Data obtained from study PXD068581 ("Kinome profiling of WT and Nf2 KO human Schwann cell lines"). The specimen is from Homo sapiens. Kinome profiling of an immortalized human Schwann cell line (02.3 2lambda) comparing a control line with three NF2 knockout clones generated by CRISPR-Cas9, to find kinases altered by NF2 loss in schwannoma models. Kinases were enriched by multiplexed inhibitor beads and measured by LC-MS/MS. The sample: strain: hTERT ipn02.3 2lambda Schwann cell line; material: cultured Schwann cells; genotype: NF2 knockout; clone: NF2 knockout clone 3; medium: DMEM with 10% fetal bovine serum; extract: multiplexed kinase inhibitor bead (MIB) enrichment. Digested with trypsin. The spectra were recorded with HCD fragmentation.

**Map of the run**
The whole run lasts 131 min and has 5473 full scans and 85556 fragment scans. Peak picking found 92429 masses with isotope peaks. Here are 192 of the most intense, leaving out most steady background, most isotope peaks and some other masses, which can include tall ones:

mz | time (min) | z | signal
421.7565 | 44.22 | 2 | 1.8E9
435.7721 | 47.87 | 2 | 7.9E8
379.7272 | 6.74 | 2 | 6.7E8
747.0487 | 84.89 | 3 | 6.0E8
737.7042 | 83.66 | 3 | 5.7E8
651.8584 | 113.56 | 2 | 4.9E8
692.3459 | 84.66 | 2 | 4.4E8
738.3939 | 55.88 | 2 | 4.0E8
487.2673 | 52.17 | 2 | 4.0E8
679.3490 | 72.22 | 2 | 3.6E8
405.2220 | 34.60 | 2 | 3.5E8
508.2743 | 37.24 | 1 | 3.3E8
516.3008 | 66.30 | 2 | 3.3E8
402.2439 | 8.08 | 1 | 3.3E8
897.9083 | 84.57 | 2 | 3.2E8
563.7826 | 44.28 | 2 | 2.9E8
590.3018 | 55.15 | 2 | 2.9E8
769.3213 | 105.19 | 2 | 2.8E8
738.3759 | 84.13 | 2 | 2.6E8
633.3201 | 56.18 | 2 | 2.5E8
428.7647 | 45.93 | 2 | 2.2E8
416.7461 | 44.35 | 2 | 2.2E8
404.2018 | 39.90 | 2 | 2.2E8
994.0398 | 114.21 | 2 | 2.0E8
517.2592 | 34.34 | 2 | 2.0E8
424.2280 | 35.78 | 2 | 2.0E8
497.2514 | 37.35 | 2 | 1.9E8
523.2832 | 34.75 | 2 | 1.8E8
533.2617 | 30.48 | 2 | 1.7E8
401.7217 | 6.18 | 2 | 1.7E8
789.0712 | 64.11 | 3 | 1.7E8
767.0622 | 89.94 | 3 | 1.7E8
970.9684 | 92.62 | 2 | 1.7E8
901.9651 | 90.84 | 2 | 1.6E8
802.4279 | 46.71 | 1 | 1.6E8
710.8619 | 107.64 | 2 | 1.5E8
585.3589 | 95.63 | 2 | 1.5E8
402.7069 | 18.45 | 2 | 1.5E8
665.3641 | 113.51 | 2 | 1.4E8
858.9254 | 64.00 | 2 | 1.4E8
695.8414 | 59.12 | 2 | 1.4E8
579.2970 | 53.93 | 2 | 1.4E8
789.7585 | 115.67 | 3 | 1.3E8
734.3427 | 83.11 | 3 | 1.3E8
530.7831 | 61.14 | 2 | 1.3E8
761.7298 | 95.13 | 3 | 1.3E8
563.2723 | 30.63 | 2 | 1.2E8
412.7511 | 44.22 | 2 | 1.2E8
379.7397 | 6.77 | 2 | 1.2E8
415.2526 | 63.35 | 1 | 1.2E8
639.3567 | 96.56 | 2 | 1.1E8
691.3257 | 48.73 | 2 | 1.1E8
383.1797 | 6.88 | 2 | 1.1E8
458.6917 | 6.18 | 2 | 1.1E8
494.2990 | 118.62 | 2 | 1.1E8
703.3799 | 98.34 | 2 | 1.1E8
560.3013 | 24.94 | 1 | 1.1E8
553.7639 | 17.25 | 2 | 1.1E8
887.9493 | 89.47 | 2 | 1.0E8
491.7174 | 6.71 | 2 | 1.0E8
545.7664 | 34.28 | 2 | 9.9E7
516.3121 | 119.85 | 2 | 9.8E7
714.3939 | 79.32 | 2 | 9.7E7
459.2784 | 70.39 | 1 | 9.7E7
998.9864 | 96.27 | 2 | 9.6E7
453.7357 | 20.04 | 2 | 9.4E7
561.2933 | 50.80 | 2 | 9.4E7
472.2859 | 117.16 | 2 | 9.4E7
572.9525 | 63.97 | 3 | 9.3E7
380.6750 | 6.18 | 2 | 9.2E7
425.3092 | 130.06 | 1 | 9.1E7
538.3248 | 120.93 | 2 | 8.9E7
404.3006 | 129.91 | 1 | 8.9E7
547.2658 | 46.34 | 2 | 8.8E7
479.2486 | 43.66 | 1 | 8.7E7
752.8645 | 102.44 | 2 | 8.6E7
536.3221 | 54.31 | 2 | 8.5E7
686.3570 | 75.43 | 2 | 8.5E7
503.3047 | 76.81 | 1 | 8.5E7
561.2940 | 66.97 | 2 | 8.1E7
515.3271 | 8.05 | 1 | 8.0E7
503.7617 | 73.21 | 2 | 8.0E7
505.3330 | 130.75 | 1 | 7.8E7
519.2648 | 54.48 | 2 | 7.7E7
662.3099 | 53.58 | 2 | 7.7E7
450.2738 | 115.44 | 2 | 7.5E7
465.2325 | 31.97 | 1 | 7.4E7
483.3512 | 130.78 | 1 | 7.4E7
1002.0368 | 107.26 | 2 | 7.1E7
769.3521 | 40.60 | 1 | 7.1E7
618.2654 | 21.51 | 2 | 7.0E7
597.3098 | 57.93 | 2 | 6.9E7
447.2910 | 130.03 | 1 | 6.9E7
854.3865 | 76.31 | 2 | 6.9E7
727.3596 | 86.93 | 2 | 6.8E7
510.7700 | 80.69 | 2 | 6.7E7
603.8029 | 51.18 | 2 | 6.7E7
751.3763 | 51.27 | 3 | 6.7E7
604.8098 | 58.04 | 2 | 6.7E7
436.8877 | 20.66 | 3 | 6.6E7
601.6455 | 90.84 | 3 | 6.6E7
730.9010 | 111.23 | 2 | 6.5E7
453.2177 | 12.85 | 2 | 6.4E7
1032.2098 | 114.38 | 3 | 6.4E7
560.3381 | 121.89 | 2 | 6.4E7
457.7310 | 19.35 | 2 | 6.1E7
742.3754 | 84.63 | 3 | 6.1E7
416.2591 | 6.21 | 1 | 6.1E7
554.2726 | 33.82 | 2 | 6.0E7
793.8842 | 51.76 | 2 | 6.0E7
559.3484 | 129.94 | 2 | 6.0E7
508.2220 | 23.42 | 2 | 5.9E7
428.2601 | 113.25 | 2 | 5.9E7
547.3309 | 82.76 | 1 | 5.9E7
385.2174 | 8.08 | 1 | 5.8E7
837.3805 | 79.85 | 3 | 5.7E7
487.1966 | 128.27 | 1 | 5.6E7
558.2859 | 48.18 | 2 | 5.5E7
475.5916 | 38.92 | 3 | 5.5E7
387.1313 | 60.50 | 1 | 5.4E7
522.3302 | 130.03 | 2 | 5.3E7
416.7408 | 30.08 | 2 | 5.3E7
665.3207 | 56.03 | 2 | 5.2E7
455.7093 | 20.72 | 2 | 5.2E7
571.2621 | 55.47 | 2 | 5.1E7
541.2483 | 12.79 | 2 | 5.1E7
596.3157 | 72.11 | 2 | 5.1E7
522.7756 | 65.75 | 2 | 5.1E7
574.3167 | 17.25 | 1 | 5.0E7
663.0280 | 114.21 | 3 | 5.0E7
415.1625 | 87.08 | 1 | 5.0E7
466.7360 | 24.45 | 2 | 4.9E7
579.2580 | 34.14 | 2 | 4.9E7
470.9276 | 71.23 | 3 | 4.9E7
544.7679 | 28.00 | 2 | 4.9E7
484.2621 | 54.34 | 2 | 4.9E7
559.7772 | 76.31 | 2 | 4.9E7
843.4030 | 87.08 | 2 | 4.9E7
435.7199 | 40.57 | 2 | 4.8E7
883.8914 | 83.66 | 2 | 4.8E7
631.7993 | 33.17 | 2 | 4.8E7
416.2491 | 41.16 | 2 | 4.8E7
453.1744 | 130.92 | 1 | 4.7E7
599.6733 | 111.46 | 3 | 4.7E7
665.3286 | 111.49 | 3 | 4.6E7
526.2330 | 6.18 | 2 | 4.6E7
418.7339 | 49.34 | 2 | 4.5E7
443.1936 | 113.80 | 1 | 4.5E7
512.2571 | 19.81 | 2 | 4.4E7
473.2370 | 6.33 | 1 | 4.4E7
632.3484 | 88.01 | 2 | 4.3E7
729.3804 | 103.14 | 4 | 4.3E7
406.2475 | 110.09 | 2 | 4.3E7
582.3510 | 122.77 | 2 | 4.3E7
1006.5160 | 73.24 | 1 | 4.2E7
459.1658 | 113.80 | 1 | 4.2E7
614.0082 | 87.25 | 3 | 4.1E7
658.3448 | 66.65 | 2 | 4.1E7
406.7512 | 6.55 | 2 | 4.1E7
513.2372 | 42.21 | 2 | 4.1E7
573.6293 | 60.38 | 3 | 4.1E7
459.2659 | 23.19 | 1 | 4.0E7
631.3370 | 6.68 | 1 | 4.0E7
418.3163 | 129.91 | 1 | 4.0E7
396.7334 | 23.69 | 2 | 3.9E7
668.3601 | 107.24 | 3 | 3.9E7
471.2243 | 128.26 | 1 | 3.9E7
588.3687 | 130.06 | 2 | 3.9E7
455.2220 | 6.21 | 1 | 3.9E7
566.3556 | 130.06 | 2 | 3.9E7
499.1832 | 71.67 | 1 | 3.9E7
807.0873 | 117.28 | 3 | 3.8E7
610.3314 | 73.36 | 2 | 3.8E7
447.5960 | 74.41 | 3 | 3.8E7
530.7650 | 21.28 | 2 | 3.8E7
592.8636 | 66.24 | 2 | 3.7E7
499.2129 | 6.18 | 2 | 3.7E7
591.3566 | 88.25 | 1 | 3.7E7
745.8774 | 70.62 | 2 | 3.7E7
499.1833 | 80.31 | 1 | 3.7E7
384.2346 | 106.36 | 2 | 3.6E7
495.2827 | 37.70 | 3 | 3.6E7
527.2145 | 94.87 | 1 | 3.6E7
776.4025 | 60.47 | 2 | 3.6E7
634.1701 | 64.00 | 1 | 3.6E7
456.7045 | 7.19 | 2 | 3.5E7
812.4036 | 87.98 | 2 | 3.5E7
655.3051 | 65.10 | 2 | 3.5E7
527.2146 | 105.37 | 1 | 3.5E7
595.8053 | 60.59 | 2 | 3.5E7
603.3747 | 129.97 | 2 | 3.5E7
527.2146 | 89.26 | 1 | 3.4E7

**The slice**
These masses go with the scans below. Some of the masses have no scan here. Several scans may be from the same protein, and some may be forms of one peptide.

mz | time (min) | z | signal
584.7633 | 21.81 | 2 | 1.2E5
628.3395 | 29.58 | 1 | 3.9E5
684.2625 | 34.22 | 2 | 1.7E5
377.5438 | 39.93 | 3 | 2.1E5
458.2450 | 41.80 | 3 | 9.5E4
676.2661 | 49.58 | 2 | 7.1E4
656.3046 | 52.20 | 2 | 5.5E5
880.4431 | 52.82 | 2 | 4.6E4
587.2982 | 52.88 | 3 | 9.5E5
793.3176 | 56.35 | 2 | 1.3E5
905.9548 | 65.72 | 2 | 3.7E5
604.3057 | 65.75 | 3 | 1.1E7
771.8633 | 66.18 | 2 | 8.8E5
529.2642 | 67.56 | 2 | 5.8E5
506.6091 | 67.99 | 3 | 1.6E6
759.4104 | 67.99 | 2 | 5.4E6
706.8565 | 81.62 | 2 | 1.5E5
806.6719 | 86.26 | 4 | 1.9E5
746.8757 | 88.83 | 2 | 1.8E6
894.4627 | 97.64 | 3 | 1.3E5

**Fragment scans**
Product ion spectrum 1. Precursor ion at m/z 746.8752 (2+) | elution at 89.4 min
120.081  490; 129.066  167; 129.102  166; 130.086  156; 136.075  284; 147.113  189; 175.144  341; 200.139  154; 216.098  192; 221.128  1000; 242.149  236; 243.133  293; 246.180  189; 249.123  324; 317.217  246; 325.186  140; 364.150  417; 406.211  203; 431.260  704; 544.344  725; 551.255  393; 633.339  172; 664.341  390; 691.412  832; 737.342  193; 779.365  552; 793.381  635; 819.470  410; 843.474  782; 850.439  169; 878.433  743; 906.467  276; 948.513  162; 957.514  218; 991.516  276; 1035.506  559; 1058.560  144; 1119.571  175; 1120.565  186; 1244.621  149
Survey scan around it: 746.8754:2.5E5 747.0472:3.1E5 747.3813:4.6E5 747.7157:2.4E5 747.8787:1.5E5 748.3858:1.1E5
Leading candidate: TFDATNPLNLC[Carbamidomethyl]VK 99%
Source protein: Serine/threonine-protein kinase Nek9 (NEK9, Q8TD19)
Peak identities: 147.113 is y1; 246.180 is y2; 406.211 is y3; 633.339 is y5; 843.474 is y7; 957.514 is y8; 1058.560 is y9; 1244.621 is y11; 249.123 is b2; 364.150 is b3; 129.102 is y1-H2O; 130.086 is y1-NH3; 221.128 is a2; 325.186 is internal NPL; 120.081 is imm. F

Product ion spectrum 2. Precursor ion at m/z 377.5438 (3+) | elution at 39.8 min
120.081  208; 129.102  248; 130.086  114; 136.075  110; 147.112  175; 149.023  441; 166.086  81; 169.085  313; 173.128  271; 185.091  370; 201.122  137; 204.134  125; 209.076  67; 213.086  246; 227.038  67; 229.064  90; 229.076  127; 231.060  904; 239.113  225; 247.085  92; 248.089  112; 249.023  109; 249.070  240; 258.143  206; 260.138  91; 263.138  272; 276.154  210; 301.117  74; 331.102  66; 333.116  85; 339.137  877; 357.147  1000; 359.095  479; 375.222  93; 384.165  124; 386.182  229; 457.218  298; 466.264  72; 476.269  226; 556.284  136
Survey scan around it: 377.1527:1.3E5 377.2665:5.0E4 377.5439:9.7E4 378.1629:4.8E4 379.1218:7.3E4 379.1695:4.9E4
Leading candidate: THFAVVTVEK 99%
Source protein: Serine/threonine-protein kinase Nek9 (NEK9, Q8TD19)
Peak identities: 147.112 is y1; 276.154 is y2; 375.222 is y3; 476.269 is y4; 239.113 is b2; 386.182 is b3; 457.218 is b4; 556.284 is b5; 129.102 is y1-H2O; 130.086 is y1-NH3; 258.143 is y2-H2O; 120.081 is imm. F

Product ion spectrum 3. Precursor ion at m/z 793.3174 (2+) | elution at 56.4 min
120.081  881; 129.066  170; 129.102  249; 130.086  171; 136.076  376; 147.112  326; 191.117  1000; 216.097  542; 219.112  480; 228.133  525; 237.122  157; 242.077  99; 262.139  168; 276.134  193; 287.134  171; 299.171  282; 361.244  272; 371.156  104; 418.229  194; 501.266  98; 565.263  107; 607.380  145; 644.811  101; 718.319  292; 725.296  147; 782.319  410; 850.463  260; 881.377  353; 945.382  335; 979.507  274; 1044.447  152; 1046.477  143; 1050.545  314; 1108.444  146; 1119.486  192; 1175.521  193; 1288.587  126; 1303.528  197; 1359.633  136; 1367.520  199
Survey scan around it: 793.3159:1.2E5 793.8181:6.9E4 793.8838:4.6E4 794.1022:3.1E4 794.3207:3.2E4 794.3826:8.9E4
Leading candidate: AFGSDYYGC[Carbamidomethyl]M[Oxidation]GVDK 99%
Source protein: Serine/threonine-protein kinase Nek9 (NEK9, Q8TD19)
Peak identities: 147.112 is y1; 262.139 is y2; 418.229 is y4; 565.263 is y5; 725.296 is y6; 782.319 is y7; 945.382 is y8; 1108.444 is y9; 1367.520 is y12; 219.112 is b2; 276.134 is b3; 129.102 is y1-H2O; 130.086 is y1-NH3; 501.266 is y5-CH4SO; 718.319 is y7-CH4SO; 881.377 is y8-CH4SO; 1044.447 is y9-CH4SO; 1303.528 is y12-CH4SO; 191.117 is a2; 120.081 is imm. F; 136.076 is imm. Y

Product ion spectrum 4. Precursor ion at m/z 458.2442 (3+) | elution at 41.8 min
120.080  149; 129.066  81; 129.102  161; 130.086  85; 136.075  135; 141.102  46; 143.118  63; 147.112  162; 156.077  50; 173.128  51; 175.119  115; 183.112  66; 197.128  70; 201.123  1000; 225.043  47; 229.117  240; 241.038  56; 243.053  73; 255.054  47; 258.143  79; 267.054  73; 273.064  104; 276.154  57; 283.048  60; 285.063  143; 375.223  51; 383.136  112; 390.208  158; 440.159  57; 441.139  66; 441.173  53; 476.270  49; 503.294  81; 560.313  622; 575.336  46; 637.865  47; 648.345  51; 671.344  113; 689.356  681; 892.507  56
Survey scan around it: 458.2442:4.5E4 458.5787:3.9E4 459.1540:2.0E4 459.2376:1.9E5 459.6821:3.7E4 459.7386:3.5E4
Compared with scan 2, the neutral mass is about 242.10 Da heavier. Recurring here: that scan's y1, y2, y3 and y4.
Leading candidate: AGNTHFAVVTVEK 90%
Source protein: Serine/threonine-protein kinase Nek9 (NEK9, Q8TD19)
Peak identities: 147.112 is y1; 276.154 is y2; 375.223 is y3; 476.270 is y4; 575.336 is y5; 892.507 is y8; 129.066 is b2; 129.102 is y1-H2O; 130.086 is y1-NH3; 258.143 is y2-H2O; 120.080 is imm. F

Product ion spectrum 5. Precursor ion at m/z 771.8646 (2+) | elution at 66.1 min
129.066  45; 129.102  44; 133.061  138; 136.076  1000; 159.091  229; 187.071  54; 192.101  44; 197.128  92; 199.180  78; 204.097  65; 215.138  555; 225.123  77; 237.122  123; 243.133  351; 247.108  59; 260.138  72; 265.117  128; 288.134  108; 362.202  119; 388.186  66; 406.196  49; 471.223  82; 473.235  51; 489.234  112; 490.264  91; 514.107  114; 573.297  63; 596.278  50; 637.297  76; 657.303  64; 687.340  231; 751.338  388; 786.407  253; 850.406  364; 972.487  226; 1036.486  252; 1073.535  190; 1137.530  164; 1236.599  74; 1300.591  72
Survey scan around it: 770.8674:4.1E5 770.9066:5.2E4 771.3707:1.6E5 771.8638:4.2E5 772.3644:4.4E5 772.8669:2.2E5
Leading candidate: ELYTWVNM[Oxidation]QGGTK 99%
Source protein: Serine/threonine-protein kinase Nek9 (NEK9, Q8TD19)
Peak identities: 362.202 is y4; 490.264 is y5; 637.297 is y6; 751.338 is y7; 850.406 is y8; 1036.486 is y9; 1137.530 is y10; 1300.591 is y11; 243.133 is b2; 406.196 is b3; 129.102 is y1-H2O; 473.235 is y5-NH3; 573.297 is y6-CH4SO; 687.340 is y7-CH4SO; 786.407 is y8-CH4SO; 972.487 is y9-CH4SO; 1073.535 is y10-CH4SO; 1236.599 is y11-CH4SO; 225.123 is b2-H2O; 388.186 is b3-H2O; 489.234 is b4-H2O; 215.138 is a2; 237.122 is internal YT-CO; 247.108 is internal YT-H2O; 260.138 is internal TW-CO; 265.117 is internal YT; 288.134 is internal TW; 136.076 is imm. Y; 159.091 is imm. W

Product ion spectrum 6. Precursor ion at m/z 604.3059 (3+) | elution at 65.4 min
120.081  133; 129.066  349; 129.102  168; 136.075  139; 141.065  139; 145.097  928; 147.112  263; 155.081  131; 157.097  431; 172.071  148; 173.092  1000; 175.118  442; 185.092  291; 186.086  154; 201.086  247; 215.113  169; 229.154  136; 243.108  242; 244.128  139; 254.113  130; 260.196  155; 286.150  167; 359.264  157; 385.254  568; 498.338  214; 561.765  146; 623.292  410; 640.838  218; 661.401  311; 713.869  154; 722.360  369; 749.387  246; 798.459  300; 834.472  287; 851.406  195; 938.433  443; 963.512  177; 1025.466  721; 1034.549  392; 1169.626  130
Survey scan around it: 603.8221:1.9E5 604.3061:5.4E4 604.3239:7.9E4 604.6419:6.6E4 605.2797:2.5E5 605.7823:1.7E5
Leading candidate: AGGGAAEQEELHYIPIR 99%
Source protein: Serine/threonine-protein kinase Nek9 (NEK9, Q8TD19)
Peak identities: 175.118 is y1; 385.254 is y3; 498.338 is y4; 661.401 is y5; 798.459 is y6; 1169.626 is y9; 713.869 is y11++; 749.387 is y12++; 129.066 is b2; 186.086 is b3; 243.108 is b4; 640.838 is y10-NH3++; 215.113 is a4; 172.071 is internal GGG; 136.075 is imm. Y
Likely co-fragmented peptide: TAAENDFVVLK, charge 2, m/z 603.82; its peaks: 147.112 is y1; 173.092 is b2; 244.128 is b3; 260.196 is y2; 359.264 is y3; 834.472 is y7; 963.512 is y8; 1034.549 is y9

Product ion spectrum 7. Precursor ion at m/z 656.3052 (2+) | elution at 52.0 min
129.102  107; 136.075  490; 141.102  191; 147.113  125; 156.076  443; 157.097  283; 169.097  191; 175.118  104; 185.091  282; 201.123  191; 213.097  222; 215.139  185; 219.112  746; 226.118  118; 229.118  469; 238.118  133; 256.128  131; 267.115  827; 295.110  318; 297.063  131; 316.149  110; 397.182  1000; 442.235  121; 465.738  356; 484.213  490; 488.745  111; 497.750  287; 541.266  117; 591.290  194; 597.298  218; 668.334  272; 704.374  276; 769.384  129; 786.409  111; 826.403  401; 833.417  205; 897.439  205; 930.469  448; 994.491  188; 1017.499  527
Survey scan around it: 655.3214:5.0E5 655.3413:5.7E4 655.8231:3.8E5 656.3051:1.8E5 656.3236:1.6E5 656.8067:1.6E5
Leading candidate: YMSPELC[Carbamidomethyl]QGVK 99%
Source protein: Serine/threonine-protein kinase Nek9 (NEK9, Q8TD19)
Peak identities: 147.113 is y1; 591.290 is y5; 704.374 is y6; 833.417 is y7; 930.469 is y8; 465.738 is y8++; 1017.499 is y9; 295.110 is b2; 129.102 is y1-H2O; 267.115 is a2; 136.075 is imm. Y

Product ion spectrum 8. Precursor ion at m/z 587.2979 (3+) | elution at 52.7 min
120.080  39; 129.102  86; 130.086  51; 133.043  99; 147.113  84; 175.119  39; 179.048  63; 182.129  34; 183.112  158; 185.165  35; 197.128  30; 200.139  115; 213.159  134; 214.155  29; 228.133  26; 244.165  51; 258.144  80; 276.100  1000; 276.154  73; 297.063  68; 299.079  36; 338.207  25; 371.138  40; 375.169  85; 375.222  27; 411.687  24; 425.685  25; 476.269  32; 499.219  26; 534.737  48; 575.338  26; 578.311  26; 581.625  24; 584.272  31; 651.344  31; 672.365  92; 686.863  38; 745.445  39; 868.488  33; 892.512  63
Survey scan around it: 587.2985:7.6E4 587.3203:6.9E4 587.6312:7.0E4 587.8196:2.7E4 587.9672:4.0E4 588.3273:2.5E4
Compared with scan 4, this peptide measures about 387.16 Da heavier. Shared peaks include scan 4's y1, y2, y3, y4, y5 and y8.
Leading candidate: QVC[Carbamidomethyl]AGNTHFAVVTVEK 99%
Source protein: Serine/threonine-protein kinase Nek9 (NEK9, Q8TD19)
Peak identities: 147.113 is y1; 276.154 is y2; 375.222 is y3; 476.269 is y4; 575.338 is y5; 745.445 is y7; 892.512 is y8; 651.344 is y12++; 686.863 is y13++; 228.133 is b2; 129.102 is y1-H2O; 130.086 is y1-NH3; 258.144 is y2-H2O; 371.138 is b3-NH3; 425.685 is b8-H2O++; 499.219 is b9-H2O++; 534.737 is b10-H2O++; 584.272 is b11-H2O++; 200.139 is a2; 581.625 is prec-NH3+++; 120.080 is imm. F; 133.043 is imm. C(cam)

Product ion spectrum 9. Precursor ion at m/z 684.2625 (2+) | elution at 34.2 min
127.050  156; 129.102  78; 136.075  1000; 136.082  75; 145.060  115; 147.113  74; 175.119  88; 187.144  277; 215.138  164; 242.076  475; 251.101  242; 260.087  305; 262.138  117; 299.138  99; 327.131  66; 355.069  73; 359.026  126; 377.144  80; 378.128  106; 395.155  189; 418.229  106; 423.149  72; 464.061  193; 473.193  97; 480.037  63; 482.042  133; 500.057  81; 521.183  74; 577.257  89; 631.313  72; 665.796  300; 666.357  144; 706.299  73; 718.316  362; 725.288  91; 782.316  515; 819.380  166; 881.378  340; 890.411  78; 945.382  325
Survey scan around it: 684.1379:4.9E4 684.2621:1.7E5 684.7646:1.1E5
Compared with scan 3, this peptide measures about 218.11 Da lighter. Recurring here: that scan's y1, y2, y4, y6, y7 and y8.
Leading candidate: GSDYYGC[Carbamidomethyl]M[Oxidation]GVDK 99%
Source protein: Serine/threonine-protein kinase Nek9 (NEK9, Q8TD19)
Peak identities: 147.113 is y1; 262.138 is y2; 418.229 is y4; 725.288 is y6; 782.316 is y7; 945.382 is y8; 473.193 is y8++; 145.060 is b2; 260.087 is b3; 423.149 is b4; 129.102 is y1-H2O; 718.316 is y7-CH4SO; 881.378 is y8-CH4SO; 127.050 is b2-H2O; 242.076 is b3-H2O; 395.155 is a4; 299.138 is internal YY-CO; 327.131 is internal YY; 136.075 is imm. Y

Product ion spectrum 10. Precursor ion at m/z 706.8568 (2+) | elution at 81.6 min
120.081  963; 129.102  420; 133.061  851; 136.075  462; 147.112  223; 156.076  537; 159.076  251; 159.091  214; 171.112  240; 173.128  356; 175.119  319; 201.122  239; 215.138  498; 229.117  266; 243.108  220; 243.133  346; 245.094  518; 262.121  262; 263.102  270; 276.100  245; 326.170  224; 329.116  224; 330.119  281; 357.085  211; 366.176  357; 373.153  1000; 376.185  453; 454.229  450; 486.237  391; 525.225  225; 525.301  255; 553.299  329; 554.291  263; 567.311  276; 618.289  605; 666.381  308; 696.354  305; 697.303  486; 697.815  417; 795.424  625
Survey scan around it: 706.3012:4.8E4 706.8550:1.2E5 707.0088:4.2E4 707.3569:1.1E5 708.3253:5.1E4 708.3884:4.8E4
Leading candidate: VAGPEVLEPM[Oxidation]QLN 99%
Source protein: Serine/threonine-protein kinase Nek9 (NEK9, Q8TD19)
Peak identities: 133.061 is y1; 618.289 is y5; 171.112 is b2; 454.229 is b5; 553.299 is b6; 666.381 is b7; 795.424 is b8; 229.117 is y2-NH3; 554.291 is y5-CH4SO; 525.301 is a6; 326.170 is internal PEV; 373.153 is internal PM[Oxidation]Q; 486.237 is internal PM[Oxidation]QL

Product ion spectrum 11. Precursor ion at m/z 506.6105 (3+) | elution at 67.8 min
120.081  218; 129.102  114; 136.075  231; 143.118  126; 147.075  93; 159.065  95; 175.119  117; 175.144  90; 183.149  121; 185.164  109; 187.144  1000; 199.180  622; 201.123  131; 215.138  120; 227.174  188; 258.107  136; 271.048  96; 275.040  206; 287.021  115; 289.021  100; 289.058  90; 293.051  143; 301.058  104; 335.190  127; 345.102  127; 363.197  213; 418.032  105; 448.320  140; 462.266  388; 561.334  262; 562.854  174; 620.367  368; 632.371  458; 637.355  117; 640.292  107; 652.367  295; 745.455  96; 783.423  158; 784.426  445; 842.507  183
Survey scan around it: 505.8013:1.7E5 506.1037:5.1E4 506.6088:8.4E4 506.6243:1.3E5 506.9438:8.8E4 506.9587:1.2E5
Leading candidate: SSTVTEAPIAVVTSR 99%
Source protein: Serine/threonine-protein kinase Nek9 (NEK9, Q8TD19)
Peak identities: 175.119 is y1; 363.197 is y3; 462.266 is y4; 561.334 is y5; 632.371 is y6; 745.455 is y7; 842.507 is y8; 258.107 is b3-H2O; 147.075 is a2

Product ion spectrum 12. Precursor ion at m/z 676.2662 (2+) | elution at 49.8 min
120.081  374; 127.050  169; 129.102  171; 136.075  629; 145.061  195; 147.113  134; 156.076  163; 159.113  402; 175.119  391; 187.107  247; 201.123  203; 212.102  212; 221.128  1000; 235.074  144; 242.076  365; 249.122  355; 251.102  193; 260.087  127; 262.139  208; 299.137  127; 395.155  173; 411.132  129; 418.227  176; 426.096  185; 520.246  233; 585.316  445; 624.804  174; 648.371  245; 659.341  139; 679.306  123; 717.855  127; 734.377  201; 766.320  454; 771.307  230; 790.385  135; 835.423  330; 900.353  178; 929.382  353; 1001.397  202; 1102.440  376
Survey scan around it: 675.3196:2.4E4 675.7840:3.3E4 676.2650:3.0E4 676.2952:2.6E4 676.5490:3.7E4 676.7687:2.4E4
Against scan 9, the neutral mass is about 15.99 Da lighter. Shared peaks include scan 9's b2, b3, y1, y2 and y4. Shifted by that mass: that scan's y7 to 766.320, y8 to 929.382.
Leading candidate: GSDYYGC[Carbamidomethyl]MGVDK 99%
Source protein: Serine/threonine-protein kinase Nek9 (NEK9, Q8TD19)
Peak identities: 147.113 is y1; 262.139 is y2; 418.227 is y4; 766.320 is y7; 929.382 is y8; 145.061 is b2; 260.087 is b3; 129.102 is y1-H2O; 127.050 is b2-H2O; 242.076 is b3-H2O; 136.075 is imm. Y

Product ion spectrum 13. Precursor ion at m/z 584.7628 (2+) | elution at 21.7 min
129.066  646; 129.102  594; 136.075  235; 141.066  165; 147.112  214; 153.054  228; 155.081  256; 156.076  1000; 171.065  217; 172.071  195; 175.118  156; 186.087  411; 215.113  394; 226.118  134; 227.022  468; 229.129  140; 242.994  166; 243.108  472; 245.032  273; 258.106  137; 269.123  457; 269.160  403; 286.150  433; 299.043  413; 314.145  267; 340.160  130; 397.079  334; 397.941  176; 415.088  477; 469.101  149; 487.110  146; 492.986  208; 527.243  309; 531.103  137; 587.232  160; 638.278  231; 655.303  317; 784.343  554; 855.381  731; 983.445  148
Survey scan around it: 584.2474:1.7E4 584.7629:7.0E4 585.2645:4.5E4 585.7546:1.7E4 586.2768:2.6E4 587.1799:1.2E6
Compared with scan 6, the neutral mass is about 642.38 Da lighter. Shared peaks include scan 6's b2, b3 and b4. Moved by the same mass: that scan's y6 to 156.076 (y1 here), y9 to 527.243 (y4 here).
Leading candidate: AGGGAAEQEELH 99%
Source protein: Serine/threonine-protein kinase Nek9 (NEK9, Q8TD19)
Peak identities: 156.076 is y1; 269.160 is y2; 527.243 is y4; 655.303 is y5; 784.343 is y6; 855.381 is y7; 983.445 is y9; 129.066 is b2; 186.087 is b3; 243.108 is b4; 314.145 is b5; 638.278 is y5-NH3; 215.113 is a4; 286.150 is a5; 172.071 is internal GGG; 258.106 is internal EQ

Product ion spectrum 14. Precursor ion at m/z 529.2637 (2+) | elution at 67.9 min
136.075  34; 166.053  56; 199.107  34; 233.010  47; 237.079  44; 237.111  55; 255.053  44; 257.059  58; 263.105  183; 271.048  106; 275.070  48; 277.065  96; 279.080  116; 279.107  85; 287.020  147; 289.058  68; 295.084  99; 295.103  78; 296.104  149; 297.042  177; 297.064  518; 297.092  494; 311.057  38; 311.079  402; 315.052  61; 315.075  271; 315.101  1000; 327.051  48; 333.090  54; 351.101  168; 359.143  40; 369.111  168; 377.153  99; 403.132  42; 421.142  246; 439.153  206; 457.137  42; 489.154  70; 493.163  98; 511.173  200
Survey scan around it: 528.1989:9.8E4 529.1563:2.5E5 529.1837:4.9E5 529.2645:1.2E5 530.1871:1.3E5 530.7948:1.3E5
Leading candidate: VAGPEVLEPM[Oxidation] 40%; or something unlisted 60%
Source protein: Serine/threonine-protein kinase Nek9 (NEK9, Q8TD19), if the peptide is right
Peak identities: 166.053 is y1; 263.105 is y2; 199.107 is y2-CH4SO

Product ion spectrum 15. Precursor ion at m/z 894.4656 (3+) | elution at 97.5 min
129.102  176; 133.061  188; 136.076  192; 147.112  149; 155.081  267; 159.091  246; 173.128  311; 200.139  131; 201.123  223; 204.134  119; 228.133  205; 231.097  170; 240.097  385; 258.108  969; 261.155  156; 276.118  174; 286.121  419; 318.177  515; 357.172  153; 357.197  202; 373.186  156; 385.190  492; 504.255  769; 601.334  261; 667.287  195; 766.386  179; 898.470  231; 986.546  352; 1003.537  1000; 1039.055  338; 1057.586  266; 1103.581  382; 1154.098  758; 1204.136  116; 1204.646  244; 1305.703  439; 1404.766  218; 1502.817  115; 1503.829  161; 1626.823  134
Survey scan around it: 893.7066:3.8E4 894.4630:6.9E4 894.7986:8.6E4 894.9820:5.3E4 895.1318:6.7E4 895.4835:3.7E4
Leading candidate: SSTVTEAPIAVVTSRTSEVYVWGGGK 90%
Source protein: Serine/threonine-protein kinase Nek9 (NEK9, Q8TD19)
Peak identities: 147.112 is y1; 204.134 is y2; 261.155 is y3; 318.177 is y4; 504.255 is y5; 766.386 is y7; 898.470 is y17++; 1003.537 is y19++; 1039.055 is y20++; 1103.581 is y21++; 1154.098 is y22++; 276.118 is b3; 129.102 is y1-H2O; 258.108 is b3-H2O; 357.172 is b4-H2O; 173.128 is internal TV-CO; 201.123 is internal TV; 231.097 is internal TE; 136.076 is imm. Y; 159.091 is imm. W

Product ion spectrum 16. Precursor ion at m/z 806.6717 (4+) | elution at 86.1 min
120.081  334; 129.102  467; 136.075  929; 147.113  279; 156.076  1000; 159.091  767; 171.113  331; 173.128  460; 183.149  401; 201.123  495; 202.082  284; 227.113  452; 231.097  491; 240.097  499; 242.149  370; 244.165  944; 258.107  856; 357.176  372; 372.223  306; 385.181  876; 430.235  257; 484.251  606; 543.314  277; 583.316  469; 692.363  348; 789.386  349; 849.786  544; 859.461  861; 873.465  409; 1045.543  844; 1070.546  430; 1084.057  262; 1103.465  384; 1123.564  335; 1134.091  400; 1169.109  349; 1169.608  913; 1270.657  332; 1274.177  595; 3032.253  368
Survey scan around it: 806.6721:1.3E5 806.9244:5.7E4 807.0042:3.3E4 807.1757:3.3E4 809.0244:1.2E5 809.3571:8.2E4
Leading candidate: SSTVTEAPIAVVTSRTSEVYVWGGGKSTPQK via the M+1 peak 90%
Source protein: Serine/threonine-protein kinase Nek9 (NEK9, Q8TD19)
Peak identities: 147.113 is y1; 372.223 is y3; 859.461 is y9; 430.235 is y9++; 1045.543 is y10; 1084.057 is y20++; 1169.109 is y22++; 1274.177 is y24++; 849.786 is y24+++; 873.465 is y25+++; 129.102 is y1-H2O; 258.107 is b3-H2O; 357.176 is b4-H2O; 136.075 is imm. Y; 159.091 is imm. W; 1169.608 is y22++ 13C

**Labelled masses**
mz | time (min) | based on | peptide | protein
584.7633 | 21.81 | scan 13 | AGGGAAEQEELH | NEK9
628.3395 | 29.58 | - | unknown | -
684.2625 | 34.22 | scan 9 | GSDYYGC[Carbamidomethyl]M[Oxidation]GVDK | NEK9
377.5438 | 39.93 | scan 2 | THFAVVTVEK | NEK9
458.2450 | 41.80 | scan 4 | AGNTHFAVVTVEK | NEK9
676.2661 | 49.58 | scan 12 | GSDYYGC[Carbamidomethyl]MGVDK | NEK9
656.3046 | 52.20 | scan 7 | YMSPELC[Carbamidomethyl]QGVK | NEK9
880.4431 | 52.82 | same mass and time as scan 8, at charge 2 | QVC[Carbamidomethyl]AGNTHFAVVTVEK | NEK9
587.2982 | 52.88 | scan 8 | QVC[Carbamidomethyl]AGNTHFAVVTVEK | NEK9
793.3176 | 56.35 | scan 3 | AFGSDYYGC[Carbamidomethyl]M[Oxidation]GVDK | NEK9
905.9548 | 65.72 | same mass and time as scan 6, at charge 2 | AGGGAAEQEELHYIPIR | NEK9
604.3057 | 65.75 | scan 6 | AGGGAAEQEELHYIPIR | NEK9
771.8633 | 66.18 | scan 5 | ELYTWVNM[Oxidation]QGGTK | NEK9
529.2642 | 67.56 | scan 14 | VAGPEVLEPM[Oxidation] (only a guess) | NEK9, if the peptide is right
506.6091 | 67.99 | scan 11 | SSTVTEAPIAVVTSR | NEK9
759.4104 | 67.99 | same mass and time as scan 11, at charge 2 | SSTVTEAPIAVVTSR | NEK9
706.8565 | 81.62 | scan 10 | VAGPEVLEPM[Oxidation]QLN | NEK9
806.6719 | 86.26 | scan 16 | SSTVTEAPIAVVTSRTSEVYVWGGGKSTPQK via the M+1 peak | NEK9
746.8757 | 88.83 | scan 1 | TFDATNPLNLC[Carbamidomethyl]VK | NEK9
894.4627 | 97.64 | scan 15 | SSTVTEAPIAVVTSRTSEVYVWGGGK | NEK9

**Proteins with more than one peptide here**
- Scans 1, 2, 3, 4, 5, 6, 7, 8, 9, 10, 11, 12, 13, 15 and 16: 14 peptides of Serine/threonine-protein kinase Nek9 (NEK9, Q8TD19). These scans cover residues 40-56, 217-227, 250-262, 331-361, 373-401 and 449-475 of its 979 residues. Scan 14 may belong here too.